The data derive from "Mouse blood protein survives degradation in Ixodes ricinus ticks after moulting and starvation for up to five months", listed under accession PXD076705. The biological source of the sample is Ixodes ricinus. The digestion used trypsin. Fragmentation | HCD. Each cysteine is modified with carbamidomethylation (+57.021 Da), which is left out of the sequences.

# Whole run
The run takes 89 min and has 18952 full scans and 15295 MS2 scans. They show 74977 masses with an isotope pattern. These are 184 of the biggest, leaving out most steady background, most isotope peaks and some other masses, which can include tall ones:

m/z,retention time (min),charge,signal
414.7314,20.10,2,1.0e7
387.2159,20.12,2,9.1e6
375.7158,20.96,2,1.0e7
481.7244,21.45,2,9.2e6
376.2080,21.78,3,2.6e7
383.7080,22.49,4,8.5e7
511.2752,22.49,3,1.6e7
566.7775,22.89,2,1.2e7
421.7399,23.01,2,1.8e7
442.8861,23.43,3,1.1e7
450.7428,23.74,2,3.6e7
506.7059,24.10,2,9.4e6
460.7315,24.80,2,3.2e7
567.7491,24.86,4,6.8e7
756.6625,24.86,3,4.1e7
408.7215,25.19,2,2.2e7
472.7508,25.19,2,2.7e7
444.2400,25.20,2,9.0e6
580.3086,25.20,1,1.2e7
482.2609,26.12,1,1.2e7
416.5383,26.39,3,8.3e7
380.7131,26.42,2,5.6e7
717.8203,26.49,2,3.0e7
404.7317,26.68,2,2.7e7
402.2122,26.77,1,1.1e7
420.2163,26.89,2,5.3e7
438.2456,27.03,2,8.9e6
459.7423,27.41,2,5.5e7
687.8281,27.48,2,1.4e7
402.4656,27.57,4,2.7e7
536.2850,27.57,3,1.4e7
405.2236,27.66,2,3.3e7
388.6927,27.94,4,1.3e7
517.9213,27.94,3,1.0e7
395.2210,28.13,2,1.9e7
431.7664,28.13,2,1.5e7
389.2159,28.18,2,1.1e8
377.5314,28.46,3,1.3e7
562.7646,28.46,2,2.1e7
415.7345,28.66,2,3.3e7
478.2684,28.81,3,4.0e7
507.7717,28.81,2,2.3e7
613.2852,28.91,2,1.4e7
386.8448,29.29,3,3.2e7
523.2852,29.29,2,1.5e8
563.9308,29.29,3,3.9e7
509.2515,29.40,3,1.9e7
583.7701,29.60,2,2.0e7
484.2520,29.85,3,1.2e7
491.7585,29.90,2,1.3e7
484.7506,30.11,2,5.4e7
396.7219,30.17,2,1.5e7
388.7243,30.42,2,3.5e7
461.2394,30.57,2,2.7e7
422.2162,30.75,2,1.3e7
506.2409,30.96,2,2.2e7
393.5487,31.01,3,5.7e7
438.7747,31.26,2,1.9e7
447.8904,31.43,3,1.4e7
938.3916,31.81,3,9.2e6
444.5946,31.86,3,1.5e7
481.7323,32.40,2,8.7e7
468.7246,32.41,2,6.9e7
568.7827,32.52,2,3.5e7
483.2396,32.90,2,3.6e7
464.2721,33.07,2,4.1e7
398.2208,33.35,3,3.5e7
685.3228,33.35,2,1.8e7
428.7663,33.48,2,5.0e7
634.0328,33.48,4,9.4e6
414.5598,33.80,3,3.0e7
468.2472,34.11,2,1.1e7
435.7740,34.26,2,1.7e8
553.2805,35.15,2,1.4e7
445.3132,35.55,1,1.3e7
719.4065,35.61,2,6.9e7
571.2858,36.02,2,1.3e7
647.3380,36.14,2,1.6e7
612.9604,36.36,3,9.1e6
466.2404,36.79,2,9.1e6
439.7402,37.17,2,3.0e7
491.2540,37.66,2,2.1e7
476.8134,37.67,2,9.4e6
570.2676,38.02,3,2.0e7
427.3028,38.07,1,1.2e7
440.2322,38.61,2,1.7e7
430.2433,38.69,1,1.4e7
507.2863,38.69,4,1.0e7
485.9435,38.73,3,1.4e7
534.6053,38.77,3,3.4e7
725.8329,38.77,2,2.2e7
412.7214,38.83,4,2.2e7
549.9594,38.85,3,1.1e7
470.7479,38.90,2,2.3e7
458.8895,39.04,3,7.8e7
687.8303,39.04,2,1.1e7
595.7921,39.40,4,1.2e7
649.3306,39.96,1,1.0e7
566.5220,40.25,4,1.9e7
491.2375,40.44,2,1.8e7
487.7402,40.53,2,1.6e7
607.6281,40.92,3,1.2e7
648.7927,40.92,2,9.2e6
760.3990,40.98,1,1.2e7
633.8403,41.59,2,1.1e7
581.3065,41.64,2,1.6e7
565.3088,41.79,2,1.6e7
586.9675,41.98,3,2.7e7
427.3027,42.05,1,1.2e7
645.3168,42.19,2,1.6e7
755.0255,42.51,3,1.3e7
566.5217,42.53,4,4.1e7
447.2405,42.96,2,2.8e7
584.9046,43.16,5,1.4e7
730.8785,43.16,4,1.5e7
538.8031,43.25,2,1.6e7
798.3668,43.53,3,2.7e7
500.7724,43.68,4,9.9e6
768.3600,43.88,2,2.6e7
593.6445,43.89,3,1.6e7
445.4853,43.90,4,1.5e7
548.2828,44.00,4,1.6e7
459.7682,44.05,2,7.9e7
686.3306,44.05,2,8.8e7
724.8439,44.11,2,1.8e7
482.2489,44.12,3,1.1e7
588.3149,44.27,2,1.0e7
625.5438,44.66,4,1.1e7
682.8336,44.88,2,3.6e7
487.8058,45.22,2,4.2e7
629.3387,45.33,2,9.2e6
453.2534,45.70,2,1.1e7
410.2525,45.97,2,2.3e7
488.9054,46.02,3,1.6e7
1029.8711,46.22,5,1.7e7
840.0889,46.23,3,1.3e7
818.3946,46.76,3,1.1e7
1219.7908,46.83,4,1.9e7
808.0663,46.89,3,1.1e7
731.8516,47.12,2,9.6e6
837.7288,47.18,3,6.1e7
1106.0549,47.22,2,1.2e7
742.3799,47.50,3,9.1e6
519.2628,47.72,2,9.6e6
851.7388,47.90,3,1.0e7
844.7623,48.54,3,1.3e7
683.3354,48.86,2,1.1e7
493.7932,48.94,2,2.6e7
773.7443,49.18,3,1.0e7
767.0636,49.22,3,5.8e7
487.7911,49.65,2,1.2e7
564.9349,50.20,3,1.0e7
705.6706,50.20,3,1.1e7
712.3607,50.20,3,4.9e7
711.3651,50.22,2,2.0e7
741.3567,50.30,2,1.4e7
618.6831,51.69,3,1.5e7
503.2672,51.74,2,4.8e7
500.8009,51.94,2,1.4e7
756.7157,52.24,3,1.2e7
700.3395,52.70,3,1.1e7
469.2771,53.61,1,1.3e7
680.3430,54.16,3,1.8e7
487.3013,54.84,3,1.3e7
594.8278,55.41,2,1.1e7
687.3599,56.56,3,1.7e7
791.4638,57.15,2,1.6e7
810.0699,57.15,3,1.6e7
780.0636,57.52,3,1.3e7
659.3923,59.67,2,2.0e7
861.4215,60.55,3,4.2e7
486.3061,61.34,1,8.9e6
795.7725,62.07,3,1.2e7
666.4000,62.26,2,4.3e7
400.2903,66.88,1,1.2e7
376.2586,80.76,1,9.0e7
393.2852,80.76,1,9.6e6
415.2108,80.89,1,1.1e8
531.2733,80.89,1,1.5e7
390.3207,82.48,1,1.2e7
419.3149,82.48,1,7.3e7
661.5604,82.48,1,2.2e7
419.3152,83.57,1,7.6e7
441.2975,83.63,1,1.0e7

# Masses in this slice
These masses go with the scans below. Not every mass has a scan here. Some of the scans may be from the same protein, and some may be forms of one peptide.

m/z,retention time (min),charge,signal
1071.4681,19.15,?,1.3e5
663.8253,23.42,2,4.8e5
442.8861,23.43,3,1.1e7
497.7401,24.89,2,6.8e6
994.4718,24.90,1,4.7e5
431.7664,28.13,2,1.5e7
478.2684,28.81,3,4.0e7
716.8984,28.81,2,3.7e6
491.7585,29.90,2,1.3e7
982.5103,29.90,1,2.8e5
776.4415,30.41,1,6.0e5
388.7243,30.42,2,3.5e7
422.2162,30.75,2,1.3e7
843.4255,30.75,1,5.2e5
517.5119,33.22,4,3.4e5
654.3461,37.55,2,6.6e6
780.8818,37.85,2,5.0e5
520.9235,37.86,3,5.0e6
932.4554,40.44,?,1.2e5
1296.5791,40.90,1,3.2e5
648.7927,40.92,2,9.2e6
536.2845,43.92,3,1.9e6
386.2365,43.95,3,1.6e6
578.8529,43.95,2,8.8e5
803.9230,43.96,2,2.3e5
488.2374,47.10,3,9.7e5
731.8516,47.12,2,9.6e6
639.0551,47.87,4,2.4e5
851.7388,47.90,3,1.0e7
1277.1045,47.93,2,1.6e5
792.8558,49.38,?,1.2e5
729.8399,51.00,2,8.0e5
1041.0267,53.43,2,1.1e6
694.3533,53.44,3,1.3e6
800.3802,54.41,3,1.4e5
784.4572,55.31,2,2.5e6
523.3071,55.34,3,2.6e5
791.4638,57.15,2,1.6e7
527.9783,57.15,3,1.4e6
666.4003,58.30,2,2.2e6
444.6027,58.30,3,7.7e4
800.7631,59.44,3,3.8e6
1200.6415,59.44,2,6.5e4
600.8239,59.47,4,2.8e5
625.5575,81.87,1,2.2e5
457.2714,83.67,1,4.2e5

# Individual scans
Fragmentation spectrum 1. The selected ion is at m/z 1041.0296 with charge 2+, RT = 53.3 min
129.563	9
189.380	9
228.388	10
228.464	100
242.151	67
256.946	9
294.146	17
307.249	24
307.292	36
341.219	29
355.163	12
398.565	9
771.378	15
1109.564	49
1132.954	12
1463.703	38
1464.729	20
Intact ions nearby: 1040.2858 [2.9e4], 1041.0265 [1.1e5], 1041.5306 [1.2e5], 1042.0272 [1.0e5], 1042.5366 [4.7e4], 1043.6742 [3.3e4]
Suggested sequence: LQVYNPEQPLQSSGFAFR
Match confidence: 90%
Not ruled out: nothing close
Peak identities: 771.378 y_7 | 1109.564 y_10 | 1463.703 y_13 | 242.151 b_2 | 341.219 b_3 | 355.163 internal-PEQ

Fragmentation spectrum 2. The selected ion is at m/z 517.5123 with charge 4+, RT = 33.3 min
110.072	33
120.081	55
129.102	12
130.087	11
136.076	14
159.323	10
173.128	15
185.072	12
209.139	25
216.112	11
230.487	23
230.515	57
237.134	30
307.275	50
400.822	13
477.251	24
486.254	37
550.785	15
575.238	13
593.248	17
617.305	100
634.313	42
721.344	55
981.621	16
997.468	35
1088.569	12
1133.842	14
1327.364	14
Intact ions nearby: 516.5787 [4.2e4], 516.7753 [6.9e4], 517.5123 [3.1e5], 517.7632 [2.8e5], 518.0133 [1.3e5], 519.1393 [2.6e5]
Suggested sequence: HVNRYVTTFDLSTDRDK
Match confidence: 90%
Not ruled out: nothing close
Peak identities: 634.313 y_5 | 721.344 y_6 | 237.134 b_2 | 486.254 b_8(2+) | 617.305 b_10(2+) | 129.102 y_1-18 | 130.087 y_1-17 | 477.251 b_8-18(2+) | 550.785 b_9-18(2+) | 209.139 a_2 | 110.072 imm. H | 120.081 imm. F | 136.076 imm. Y

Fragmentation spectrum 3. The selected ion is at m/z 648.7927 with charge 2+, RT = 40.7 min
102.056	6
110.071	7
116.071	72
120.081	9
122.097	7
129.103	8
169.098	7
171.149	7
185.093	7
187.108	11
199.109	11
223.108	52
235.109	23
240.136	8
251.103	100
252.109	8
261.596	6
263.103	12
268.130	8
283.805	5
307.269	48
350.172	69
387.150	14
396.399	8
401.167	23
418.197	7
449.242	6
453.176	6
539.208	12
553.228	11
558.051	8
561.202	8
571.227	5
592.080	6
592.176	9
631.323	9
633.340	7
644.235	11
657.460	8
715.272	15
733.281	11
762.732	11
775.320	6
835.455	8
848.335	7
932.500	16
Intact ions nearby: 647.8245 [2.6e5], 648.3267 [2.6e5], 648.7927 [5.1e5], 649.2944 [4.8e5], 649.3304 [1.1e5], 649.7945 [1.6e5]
Suggested sequence: SYVVPTSDCTAP
Match confidence: 90%
Not ruled out: nothing close
Peak identities: 116.071 y_1 | 187.108 y_2 | 251.103 b_2 | 350.172 b_3 | 449.242 b_4 | 169.098 y_2-18 | 733.281 y_7-18 | 223.108 a_2 | 199.109 internal-PT | 401.167 internal-PTSD | 561.202 internal-PTSDC

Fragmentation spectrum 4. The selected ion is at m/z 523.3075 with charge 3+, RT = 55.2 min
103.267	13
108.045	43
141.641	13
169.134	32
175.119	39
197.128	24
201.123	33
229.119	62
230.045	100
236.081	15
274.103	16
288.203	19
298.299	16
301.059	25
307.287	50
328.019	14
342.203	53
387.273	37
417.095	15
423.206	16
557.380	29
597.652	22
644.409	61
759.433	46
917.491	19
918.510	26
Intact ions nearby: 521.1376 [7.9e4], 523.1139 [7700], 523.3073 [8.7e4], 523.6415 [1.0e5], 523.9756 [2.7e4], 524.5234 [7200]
Suggested sequence: VELLPVSADSGLVLR
Match confidence: 99%
Not ruled out: nothing close
Peak identities: 175.119 y_1 | 288.203 y_2 | 387.273 y_3 | 557.380 y_5 | 644.409 y_6 | 759.433 y_7 | 917.491 y_9 | 229.119 b_2 | 342.203 b_3 | 201.123 a_2 | 169.134 internal-PV-28 | 197.128 internal-PV | 274.103 internal-SAD

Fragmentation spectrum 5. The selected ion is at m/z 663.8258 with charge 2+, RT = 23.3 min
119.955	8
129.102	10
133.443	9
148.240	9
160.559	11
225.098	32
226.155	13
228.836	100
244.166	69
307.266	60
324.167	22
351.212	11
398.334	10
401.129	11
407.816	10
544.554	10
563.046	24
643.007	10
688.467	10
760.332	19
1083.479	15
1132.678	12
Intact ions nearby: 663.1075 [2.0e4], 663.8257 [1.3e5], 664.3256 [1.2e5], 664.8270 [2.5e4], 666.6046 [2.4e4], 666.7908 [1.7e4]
Suggested sequence: SHVHLSSGYDPK
Match confidence: 90%
Not ruled out: nothing close
Peak identities: 244.166 y_2 | 225.098 b_2 | 324.167 b_3 | 1083.479 b_10 | 129.102 y_1-18 | 226.155 y_2-18

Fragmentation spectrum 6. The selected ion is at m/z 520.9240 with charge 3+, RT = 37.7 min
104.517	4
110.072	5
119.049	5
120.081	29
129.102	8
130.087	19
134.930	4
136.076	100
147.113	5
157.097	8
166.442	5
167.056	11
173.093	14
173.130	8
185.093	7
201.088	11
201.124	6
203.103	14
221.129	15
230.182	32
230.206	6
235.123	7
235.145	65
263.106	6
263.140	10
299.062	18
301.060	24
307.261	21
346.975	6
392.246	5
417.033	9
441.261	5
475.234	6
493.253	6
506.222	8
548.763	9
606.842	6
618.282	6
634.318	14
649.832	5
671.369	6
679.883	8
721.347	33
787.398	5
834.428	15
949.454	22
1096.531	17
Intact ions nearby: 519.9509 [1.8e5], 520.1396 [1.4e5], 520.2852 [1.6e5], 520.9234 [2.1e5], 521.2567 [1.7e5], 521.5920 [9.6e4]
Suggested sequence: YVTTFDLSTDRDK
Match confidence: 99%
Not ruled out: nothing close
Peak identities: 147.113 y_1 | 634.318 y_5 | 721.347 y_6 | 834.428 y_7 | 949.454 y_8 | 475.234 y_8(2+) | 1096.531 y_9 | 548.763 y_9(2+) | 263.140 b_2 | 129.102 y_1-18 | 130.087 y_1-17 | 235.145 a_2 | 173.130 internal-VT-28 | 185.093 internal-TT-18 | 201.124 internal-VT | 203.103 internal-TT | 263.106 internal-FD | 120.081 imm. F | 136.076 imm. Y

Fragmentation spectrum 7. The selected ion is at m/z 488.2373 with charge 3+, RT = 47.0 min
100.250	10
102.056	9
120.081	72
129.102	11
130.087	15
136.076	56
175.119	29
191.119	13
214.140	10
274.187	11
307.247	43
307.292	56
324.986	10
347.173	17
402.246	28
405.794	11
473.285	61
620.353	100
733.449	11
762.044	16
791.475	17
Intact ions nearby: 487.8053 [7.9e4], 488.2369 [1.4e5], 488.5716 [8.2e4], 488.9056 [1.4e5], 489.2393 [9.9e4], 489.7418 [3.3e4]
Suggested sequence: YDYGGSSIFAQVR
Match confidence: 99%
Not ruled out: nothing close
Peak identities: 175.119 y_1 | 274.187 y_2 | 402.246 y_3 | 473.285 y_4 | 620.353 y_5 | 347.173 internal-FAQ | 120.081 imm. F | 136.076 imm. Y

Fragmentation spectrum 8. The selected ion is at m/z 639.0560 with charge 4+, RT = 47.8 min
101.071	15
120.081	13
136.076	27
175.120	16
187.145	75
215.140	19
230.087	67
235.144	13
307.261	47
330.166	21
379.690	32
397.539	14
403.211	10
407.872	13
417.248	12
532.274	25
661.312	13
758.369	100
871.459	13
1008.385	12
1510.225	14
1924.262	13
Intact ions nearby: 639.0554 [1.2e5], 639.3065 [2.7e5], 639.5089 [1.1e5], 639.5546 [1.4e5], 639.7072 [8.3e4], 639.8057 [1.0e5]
Suggested sequence: TLDLEEVHDANTDTQLPEDLER
Match confidence: 90%
Not ruled out: nothing close
Peak identities: 175.120 y_1 | 417.248 y_3 | 532.274 y_4 | 661.312 y_5 | 758.369 y_6 | 379.690 y_6(2+) | 871.459 y_7 | 215.140 b_2 | 330.166 b_3 | 187.145 a_2 | 101.071 imm. Q

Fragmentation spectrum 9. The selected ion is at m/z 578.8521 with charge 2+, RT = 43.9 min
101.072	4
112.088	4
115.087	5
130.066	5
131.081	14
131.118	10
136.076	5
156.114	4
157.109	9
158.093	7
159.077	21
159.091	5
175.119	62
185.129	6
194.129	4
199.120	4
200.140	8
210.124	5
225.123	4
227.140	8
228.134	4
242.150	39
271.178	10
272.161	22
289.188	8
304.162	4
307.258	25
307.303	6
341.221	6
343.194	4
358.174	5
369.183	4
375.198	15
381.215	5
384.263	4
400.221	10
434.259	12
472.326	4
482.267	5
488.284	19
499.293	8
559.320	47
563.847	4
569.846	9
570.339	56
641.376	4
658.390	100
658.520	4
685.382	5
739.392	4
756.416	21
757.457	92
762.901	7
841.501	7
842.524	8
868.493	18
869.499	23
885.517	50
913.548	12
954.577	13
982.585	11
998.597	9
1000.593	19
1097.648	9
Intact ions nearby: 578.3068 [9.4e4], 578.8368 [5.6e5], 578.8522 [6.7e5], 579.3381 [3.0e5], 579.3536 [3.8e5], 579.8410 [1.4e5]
Suggested sequence: RSAALWALIR
Match confidence: 99%
Not ruled out: nothing close
Peak identities: 175.119 y_1 | 472.326 y_4 | 842.524 y_7 | 1000.593 y_9 | 499.293 b_5 | 685.382 b_6 | 343.194 b_6(2+) | 756.416 b_7 | 869.499 b_8 | 982.585 b_9 | 157.109 y_1-18 | 158.093 y_1-17 | 271.178 y_2-17 | 384.263 y_3-17 | 641.376 y_5-17 | 369.183 b_4-17 | 482.267 b_5-17 | 739.392 b_7-17 | 841.501 a_8 | 569.846 prec-18(2+) | 570.339 prec-17(2+) | 112.088 imm. R-17 | 159.091 imm. W

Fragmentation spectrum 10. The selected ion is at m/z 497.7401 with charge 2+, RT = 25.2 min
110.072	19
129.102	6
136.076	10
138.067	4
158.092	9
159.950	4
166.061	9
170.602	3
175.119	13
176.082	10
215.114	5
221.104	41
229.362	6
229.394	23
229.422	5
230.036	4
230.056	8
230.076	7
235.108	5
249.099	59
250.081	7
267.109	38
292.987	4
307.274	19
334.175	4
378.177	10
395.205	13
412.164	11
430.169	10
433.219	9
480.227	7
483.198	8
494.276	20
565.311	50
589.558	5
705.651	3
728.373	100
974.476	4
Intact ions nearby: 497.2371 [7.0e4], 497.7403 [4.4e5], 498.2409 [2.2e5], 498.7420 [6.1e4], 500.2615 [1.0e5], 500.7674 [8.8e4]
Suggested sequence: EHYAVYGR
Match confidence: 99%
Not ruled out: nothing close
Peak identities: 175.119 y_1 | 395.205 y_3 | 494.276 y_4 | 565.311 y_5 | 728.373 y_6 | 433.219 y_7(2+) | 267.109 b_2 | 430.169 b_3 | 158.092 y_1-17 | 215.114 y_2-17 | 378.177 y_3-17 | 249.099 b_2-18 | 412.164 b_3-18 | 483.198 b_4-18 | 235.108 internal-YA | 334.175 internal-YAV | 110.072 imm. H | 136.076 imm. Y

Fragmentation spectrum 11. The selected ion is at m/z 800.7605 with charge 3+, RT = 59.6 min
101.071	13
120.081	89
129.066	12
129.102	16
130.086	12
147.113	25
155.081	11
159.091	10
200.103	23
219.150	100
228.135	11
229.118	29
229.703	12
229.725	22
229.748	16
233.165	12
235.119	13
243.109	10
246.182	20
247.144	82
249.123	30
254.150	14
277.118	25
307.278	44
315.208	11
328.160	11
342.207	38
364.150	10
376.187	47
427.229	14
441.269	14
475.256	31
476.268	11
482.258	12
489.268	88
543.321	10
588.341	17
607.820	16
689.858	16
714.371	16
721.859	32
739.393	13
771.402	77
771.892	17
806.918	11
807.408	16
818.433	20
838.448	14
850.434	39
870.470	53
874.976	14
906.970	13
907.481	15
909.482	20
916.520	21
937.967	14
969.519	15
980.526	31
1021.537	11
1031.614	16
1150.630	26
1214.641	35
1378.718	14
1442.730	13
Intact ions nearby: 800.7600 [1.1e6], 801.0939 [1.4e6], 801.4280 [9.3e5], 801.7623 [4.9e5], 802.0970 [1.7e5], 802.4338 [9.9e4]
Suggested sequence: VFLDLLSAVGGNPHAAFGM[Oxidation]QLVK
Match confidence: 99%
Not ruled out: nothing close
Peak identities: 147.113 y_1 | 246.182 y_2 | 838.448 y_7 | 909.482 y_8 | 980.526 y_9 | 1214.641 y_11 | 607.820 y_11(2+) | 1442.730 y_14 | 721.859 y_14(2+) | 771.402 y_15(2+) | 806.918 y_16(2+) | 850.434 y_17(2+) | 906.970 y_18(2+) | 247.144 b_2 | 475.256 b_4 | 588.341 b_5 | 129.102 y_1-18 | 130.086 y_1-17 | 916.520 y_9-64 | 482.258 y_9-17(2+) | 1378.718 y_14-64 | 818.433 y_17-64(2+) | 874.976 b_18-18(2+) | 219.150 a_2 | 228.135 internal-AVG | 229.118 internal-LD | 235.119 internal-PH | 328.160 internal-VGGN | 376.187 internal-FLD | 489.268 internal-FLDL | 101.071 imm. Q | 120.081 imm. F

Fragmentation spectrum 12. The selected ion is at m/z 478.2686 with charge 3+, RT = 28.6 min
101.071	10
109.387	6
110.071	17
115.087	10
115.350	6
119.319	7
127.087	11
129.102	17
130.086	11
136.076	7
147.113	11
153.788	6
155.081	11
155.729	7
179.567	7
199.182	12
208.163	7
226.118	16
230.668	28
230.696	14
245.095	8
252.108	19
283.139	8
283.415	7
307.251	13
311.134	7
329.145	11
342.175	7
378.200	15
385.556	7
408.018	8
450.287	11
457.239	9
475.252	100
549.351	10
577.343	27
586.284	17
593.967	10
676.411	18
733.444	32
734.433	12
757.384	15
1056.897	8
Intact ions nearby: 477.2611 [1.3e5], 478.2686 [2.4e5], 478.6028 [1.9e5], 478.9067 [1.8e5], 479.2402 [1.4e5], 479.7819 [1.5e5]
Suggested sequence: LLNHVVGPQPGSSK
Match confidence: 90%
Not ruled out: nothing close
Peak identities: 147.113 y_1 | 378.200 y_4 | 475.252 y_5 | 757.384 y_8 | 577.343 b_5 | 676.411 b_6 | 733.444 b_7 | 129.102 y_1-18 | 130.086 y_1-17 | 457.239 y_5-18 | 586.284 y_6-17 | 342.175 y_7-17(2+) | 199.182 a_2 | 549.351 a_5 | 127.087 internal-GP-28 | 155.081 internal-GP | 226.118 internal-PQ | 252.108 internal-NH | 283.139 internal-GPQ | 329.145 internal-PGSS | 101.071 imm. Q | 110.071 imm. H

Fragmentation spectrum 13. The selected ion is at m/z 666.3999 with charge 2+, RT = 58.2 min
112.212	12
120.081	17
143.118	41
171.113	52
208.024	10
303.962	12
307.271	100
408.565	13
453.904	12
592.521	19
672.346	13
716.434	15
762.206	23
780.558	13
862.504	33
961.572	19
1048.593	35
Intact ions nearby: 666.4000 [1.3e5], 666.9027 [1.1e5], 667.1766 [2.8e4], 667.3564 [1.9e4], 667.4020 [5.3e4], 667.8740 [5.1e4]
Suggested sequence: AVLSVFQLDLVK
Match confidence: 90%
Not ruled out: nothing close
Peak identities: 862.504 y_7 | 961.572 y_8 | 1048.593 y_9 | 171.113 b_2 | 143.118 a_2 | 120.081 imm. F

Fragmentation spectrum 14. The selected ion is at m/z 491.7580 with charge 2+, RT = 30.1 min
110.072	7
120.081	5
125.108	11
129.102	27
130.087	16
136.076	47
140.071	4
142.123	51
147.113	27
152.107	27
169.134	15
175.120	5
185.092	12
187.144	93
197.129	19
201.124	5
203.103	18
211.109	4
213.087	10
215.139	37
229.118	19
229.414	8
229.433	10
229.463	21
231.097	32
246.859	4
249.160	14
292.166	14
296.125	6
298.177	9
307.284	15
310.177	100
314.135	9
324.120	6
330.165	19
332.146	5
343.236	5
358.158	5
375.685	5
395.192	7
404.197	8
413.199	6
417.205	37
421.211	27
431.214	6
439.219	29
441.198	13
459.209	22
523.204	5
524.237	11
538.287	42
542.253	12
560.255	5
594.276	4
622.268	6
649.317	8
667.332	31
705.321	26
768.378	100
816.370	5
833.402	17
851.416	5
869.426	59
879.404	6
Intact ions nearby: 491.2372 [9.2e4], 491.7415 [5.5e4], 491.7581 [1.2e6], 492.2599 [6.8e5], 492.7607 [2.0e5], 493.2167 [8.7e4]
Suggested sequence: LTTEVEYK
Match confidence: 99%
Not ruled out: nothing close
Peak identities: 147.113 y_1 | 310.177 y_2 | 439.219 y_3 | 538.287 y_4 | 667.332 y_5 | 768.378 y_6 | 869.426 y_7 | 215.139 b_2 | 129.102 y_1-18 | 130.087 y_1-17 | 292.166 y_2-18 | 421.211 y_3-18 | 649.317 y_5-18 | 375.685 y_6-18(2+) | 851.416 y_7-18 | 197.129 b_2-18 | 298.177 b_3-18 | 187.144 a_2 | 185.092 internal-TT-18 | 201.124 internal-EV-28 | 203.103 internal-TT | 211.109 internal-EV-18 | 213.087 internal-TE-18 | 229.118 internal-EV | 231.097 internal-TE | 314.135 internal-TTE-18 | 330.165 internal-TEV | 332.146 internal-TTE | 358.158 internal-EVE | 431.214 internal-TTEV | 459.209 internal-TEVE | 136.076 imm. Y

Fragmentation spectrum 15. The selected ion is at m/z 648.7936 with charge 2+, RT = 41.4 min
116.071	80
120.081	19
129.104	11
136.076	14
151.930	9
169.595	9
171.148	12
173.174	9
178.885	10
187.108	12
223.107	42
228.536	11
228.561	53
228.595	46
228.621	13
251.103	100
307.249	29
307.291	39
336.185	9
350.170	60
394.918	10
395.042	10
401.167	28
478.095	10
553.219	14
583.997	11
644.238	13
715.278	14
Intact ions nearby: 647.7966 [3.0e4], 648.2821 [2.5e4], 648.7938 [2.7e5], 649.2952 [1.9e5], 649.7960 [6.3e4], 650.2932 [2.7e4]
Same precursor as scan 3. The peaks in common include that scan's b_2, b_3, y_1 and y_2.
Suggested sequence: SYVVPTSDCTAP
Match confidence: 90%
Not ruled out: nothing close
Peak identities: 116.071 y_1 | 187.108 y_2 | 251.103 b_2 | 350.170 b_3 | 223.107 a_2 | 401.167 internal-PTSD | 136.076 imm. Y

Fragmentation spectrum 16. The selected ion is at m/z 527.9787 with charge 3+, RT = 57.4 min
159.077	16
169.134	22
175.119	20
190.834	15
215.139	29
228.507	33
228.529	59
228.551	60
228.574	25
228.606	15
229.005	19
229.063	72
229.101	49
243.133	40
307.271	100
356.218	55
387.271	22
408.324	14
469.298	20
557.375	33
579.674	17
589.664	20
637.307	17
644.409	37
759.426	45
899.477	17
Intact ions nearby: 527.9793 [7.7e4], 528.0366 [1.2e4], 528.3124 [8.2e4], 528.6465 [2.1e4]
Suggested sequence: IELLPVSADSGLVLR
Match confidence: 99%
Not ruled out: nothing close
Peak identities: 175.119 y_1 | 387.271 y_3 | 557.375 y_5 | 644.409 y_6 | 759.426 y_7 | 243.133 b_2 | 356.218 b_3 | 469.298 b_4 | 215.139 a_2

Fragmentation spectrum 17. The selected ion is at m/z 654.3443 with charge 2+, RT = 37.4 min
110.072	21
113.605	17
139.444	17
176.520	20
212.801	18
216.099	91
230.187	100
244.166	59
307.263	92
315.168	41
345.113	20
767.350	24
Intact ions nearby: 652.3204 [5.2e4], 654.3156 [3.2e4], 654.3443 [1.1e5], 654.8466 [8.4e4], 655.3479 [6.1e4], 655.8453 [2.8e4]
Suggested sequence: SQVILSTGYDPK
Match confidence: 90%
Not ruled out: nothing close
Peak identities: 244.166 y_2 | 767.350 y_7 | 216.099 b_2 | 315.168 b_3

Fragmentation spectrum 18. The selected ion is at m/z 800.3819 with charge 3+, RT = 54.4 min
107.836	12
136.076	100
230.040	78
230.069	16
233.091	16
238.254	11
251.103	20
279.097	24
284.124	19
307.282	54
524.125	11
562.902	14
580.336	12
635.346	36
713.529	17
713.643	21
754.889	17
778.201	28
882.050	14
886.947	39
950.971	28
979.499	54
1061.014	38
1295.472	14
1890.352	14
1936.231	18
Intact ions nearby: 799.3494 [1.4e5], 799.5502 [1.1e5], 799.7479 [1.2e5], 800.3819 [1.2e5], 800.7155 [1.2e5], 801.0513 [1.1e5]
Suggested sequence: YDYGGATYFGIVRADDSYLPR
Match confidence: 90%
Not ruled out: nothing close
Peak identities: 635.346 y_5 | 754.889 y_13(2+) | 886.947 y_15(2+) | 950.971 y_17(2+) | 1061.014 y_19(2+) | 279.097 b_2 | 251.103 a_2 | 136.076 imm. Y

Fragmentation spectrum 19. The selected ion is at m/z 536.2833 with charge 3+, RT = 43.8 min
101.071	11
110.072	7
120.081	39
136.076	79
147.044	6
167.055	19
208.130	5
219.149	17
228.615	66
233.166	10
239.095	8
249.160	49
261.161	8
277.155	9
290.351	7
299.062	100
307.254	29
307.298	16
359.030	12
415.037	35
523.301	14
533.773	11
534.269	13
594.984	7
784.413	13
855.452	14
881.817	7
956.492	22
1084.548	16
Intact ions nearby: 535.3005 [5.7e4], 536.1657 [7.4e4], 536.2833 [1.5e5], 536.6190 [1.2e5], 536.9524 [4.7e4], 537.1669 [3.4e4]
Suggested sequence: YLFVQTANFYRGK
Match confidence: 99%
Not ruled out: nothing close
Peak identities: 784.413 y_6 | 855.452 y_7 | 956.492 y_8 | 277.155 b_2 | 523.301 b_4 | 1084.548 b_9 | 533.773 y_9-18(2+) | 534.269 y_9-17(2+) | 249.160 a_2 | 233.166 internal-LF-28 | 261.161 internal-LF | 101.071 imm. Q | 120.081 imm. F | 136.076 imm. Y

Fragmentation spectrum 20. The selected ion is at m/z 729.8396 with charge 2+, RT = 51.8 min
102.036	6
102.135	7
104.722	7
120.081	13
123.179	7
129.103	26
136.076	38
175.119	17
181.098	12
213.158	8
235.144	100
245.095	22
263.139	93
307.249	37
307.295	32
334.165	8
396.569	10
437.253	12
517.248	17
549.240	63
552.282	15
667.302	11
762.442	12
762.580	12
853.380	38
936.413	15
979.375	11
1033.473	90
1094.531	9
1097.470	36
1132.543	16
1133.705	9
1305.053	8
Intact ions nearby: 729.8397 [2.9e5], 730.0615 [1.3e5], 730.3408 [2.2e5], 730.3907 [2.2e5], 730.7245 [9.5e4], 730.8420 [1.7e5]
Suggested sequence: YVVPM[Oxidation]WDDVYR
Match confidence: 98%
Not ruled out: nothing close
Peak identities: 175.119 y_1 | 437.253 y_3 | 552.282 y_4 | 667.302 y_5 | 853.380 y_6 | 1097.470 y_8 | 549.240 y_8(2+) | 263.139 b_2 | 1033.473 y_8-64 | 1132.543 y_9-64 | 235.144 a_2 | 245.095 internal-PM[Oxidation] | 136.076 imm. Y

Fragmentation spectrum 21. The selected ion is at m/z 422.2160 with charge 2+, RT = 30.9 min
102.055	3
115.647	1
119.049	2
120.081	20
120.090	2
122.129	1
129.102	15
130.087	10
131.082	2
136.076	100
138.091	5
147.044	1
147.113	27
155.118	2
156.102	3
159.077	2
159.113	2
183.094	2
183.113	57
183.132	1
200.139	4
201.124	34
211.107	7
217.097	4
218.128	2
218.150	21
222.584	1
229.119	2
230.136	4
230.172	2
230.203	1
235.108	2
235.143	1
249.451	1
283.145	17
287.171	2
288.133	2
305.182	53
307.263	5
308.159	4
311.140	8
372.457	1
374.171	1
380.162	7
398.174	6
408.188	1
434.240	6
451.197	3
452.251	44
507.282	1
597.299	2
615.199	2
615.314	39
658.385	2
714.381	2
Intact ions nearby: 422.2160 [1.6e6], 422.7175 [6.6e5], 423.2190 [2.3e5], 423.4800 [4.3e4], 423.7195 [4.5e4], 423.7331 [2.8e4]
Suggested sequence: EVYFSAK
Match confidence: 99%
Not ruled out: nothing close
Peak identities: 147.113 y_1 | 218.150 y_2 | 305.182 y_3 | 452.251 y_4 | 615.314 y_5 | 308.159 y_5(2+) | 714.381 y_6 | 229.119 b_2 | 129.102 y_1-18 | 130.087 y_1-17 | 200.139 y_2-18 | 287.171 y_3-18 | 434.240 y_4-18 | 597.299 y_5-18 | 211.107 b_2-18 | 374.171 b_3-18 | 102.055 a_1 | 201.124 a_2 | 131.082 internal-SA-28 | 159.077 internal-SA | 217.097 internal-FS-18 | 235.108 internal-FS | 283.145 internal-YF-28 | 311.140 internal-YF | 380.162 internal-YFS-18 | 398.174 internal-YFS | 120.081 imm. F | 136.076 imm. Y

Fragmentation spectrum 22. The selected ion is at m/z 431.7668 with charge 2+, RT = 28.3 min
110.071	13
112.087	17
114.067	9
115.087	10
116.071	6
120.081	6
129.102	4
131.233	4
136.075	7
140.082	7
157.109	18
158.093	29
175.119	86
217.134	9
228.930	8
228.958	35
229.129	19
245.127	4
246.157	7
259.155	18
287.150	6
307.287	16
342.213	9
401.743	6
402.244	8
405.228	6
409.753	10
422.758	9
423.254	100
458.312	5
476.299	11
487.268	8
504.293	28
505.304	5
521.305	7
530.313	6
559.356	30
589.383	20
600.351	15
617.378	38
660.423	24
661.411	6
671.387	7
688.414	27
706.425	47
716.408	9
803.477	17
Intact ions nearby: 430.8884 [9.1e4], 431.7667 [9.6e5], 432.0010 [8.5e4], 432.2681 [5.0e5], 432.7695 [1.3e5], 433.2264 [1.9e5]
Suggested sequence: RFTVLAR
Match confidence: 99%
Not ruled out: nothing close
Peak identities: 175.119 y_1 | 246.157 y_2 | 458.312 y_4 | 559.356 y_5 | 706.425 y_6 | 405.228 b_3 | 504.293 b_4 | 617.378 b_5 | 688.414 b_6 | 157.109 y_1-18 | 158.093 y_1-17 | 229.129 y_2-17 | 342.213 y_3-17 | 287.150 b_2-17 | 487.268 b_4-17 | 600.351 b_5-17 | 671.387 b_6-17 | 476.299 a_4 | 589.383 a_5 | 660.423 a_6 | 422.758 prec-18(2+) | 423.254 prec-17(2+) | 112.087 imm. R-17 | 120.081 imm. F

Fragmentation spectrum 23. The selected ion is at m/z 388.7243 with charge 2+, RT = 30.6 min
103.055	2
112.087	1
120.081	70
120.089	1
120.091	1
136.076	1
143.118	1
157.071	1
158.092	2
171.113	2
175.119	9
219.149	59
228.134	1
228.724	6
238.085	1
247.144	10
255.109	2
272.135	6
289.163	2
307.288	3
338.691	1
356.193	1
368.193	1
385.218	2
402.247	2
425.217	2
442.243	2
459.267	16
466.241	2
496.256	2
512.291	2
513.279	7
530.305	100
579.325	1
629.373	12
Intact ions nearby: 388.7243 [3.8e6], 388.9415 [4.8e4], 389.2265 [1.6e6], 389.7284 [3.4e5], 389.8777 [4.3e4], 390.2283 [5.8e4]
Suggested sequence: FVAGLNR
Match confidence: 99%
Not ruled out: nothing close
Peak identities: 175.119 y_1 | 289.163 y_2 | 402.247 y_3 | 459.267 y_4 | 530.305 y_5 | 629.373 y_6 | 247.144 b_2 | 158.092 y_1-17 | 272.135 y_2-17 | 385.218 y_3-17 | 442.243 y_4-17 | 513.279 y_5-17 | 219.149 a_2 | 143.118 internal-VA-28 | 171.113 internal-VA | 228.134 internal-LN | 356.193 internal-AGLN | 112.087 imm. R-17 | 120.081 imm. F

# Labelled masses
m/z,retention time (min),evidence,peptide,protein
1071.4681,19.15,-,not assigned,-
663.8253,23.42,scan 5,SHVHLSSGYDPK,a variant or close relative of Putative vitellogenin-2 (V5GJN1)
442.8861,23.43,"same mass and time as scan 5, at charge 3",SHVHLSSGYDPK,a variant or close relative of Putative vitellogenin-2 (V5GJN1)
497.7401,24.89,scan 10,EHYAVYGR,a variant or close relative of Putative vitellogenin-2 (V5GJN1)
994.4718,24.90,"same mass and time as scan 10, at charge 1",EHYAVYGR,a variant or close relative of Putative vitellogenin-2 (V5GJN1)
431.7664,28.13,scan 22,RFTVLAR,a variant or close relative of Putative vitellogenin-2 (V5GJN1)
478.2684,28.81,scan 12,LLNHVVGPQPGSSK,a variant or close relative of Putative vitellogenin-2 (V5GJN1)
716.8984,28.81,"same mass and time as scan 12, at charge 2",LLNHVVGPQPGSSK,a variant or close relative of Putative vitellogenin-2 (V5GJN1)
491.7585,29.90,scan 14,LTTEVEYK,a variant or close relative of Putative vitellogenin-2 (V5GJN1)
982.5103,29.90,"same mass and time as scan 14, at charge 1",LTTEVEYK,a variant or close relative of Putative vitellogenin-2 (V5GJN1)
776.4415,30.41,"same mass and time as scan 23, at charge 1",FVAGLNR,a variant or close relative of Putative vitellogenin-2 (V5GJN1)
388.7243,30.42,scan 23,FVAGLNR,a variant or close relative of Putative vitellogenin-2 (V5GJN1)
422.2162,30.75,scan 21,EVYFSAK,a variant or close relative of Putative vitellogenin-2 (V5GJN1)
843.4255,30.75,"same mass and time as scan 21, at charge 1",EVYFSAK,a variant or close relative of Putative vitellogenin-2 (V5GJN1)
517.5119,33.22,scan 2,HVNRYVTTFDLSTDRDK,a variant or close relative of Putative vitellogenin-2 (V5GJN1)
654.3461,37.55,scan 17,SQVILSTGYDPK,a variant or close relative of Putative vitellogenin-2 (V5GJN1)
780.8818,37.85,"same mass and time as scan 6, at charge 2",YVTTFDLSTDRDK,a variant or close relative of Putative vitellogenin-2 (V5GJN1)
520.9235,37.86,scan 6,YVTTFDLSTDRDK,a variant or close relative of Putative vitellogenin-2 (V5GJN1)
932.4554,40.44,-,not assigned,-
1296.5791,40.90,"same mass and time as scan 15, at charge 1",SYVVPTSDCTAP,a variant or close relative of Putative vitellogenin-2 (V5GJN1)
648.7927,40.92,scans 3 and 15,SYVVPTSDCTAP,a variant or close relative of Putative vitellogenin-2 (V5GJN1)
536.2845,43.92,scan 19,YLFVQTANFYRGK,a variant or close relative of Putative vitellogenin-2 (V5GJN1)
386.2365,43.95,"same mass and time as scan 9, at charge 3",RSAALWALIR,a variant or close relative of Putative vitellogenin-2 (V5GJN1)
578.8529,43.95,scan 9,RSAALWALIR,a variant or close relative of Putative vitellogenin-2 (V5GJN1)
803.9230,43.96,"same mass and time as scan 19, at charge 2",YLFVQTANFYRGK,a variant or close relative of Putative vitellogenin-2 (V5GJN1)
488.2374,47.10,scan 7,YDYGGSSIFAQVR,a variant or close relative of Putative vitellogenin-2 (V5GJN1)
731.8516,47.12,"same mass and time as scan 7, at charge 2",YDYGGSSIFAQVR,a variant or close relative of Putative vitellogenin-2 (V5GJN1)
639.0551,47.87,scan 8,TLDLEEVHDANTDTQLPEDLER,a variant or close relative of Putative vitellogenin-2 (V5GJN1)
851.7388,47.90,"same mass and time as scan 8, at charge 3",TLDLEEVHDANTDTQLPEDLER,a variant or close relative of Putative vitellogenin-2 (V5GJN1)
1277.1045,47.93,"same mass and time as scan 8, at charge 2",TLDLEEVHDANTDTQLPEDLER,a variant or close relative of Putative vitellogenin-2 (V5GJN1)
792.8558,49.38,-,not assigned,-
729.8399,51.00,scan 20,YVVPM[Oxidation]WDDVYR,a variant or close relative of Putative vitellogenin-2 (V5GJN1)
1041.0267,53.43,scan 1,LQVYNPEQPLQSSGFAFR,a variant or close relative of Putative vitellogenin-2 (V5GJN1)
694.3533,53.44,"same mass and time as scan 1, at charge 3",LQVYNPEQPLQSSGFAFR,a variant or close relative of Putative vitellogenin-2 (V5GJN1)
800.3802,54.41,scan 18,YDYGGATYFGIVRADDSYLPR,a variant or close relative of Putative vitellogenin-2 (V5GJN1)
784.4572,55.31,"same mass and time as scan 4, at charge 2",VELLPVSADSGLVLR,a variant or close relative of Putative vitellogenin-2 (V5GJN1)
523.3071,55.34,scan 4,VELLPVSADSGLVLR,a variant or close relative of Putative vitellogenin-2 (V5GJN1)
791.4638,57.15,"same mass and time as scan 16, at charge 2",IELLPVSADSGLVLR,a variant or close relative of Putative vitellogenin-2 (V5GJN1)
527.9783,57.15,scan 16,IELLPVSADSGLVLR,a variant or close relative of Putative vitellogenin-2 (V5GJN1)
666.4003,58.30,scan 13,AVLSVFQLDLVK,a variant or close relative of Putative vitellogenin-2 (V5GJN1)
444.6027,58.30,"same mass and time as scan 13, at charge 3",AVLSVFQLDLVK,a variant or close relative of Putative vitellogenin-2 (V5GJN1)
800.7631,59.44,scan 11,VFLDLLSAVGGNPHAAFGM[Oxidation]QLVK,a variant or close relative of Putative vitellogenin-2 (V5GJN1)
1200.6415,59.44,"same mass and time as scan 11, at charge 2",VFLDLLSAVGGNPHAAFGM[Oxidation]QLVK,a variant or close relative of Putative vitellogenin-2 (V5GJN1)
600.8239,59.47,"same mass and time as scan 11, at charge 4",VFLDLLSAVGGNPHAAFGM[Oxidation]QLVK,a variant or close relative of Putative vitellogenin-2 (V5GJN1)
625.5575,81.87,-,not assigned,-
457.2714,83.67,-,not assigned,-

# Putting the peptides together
- Scans 1, 2, 3, 4, 5, 6, 7, 8, 9, 10, 11, 12, 13, 14, 15, 16, 17, 18, 19, 20, 21, 22 and 23: 22 peptides of Putative vitellogenin-2 (V5GJN1) or of its close relatives.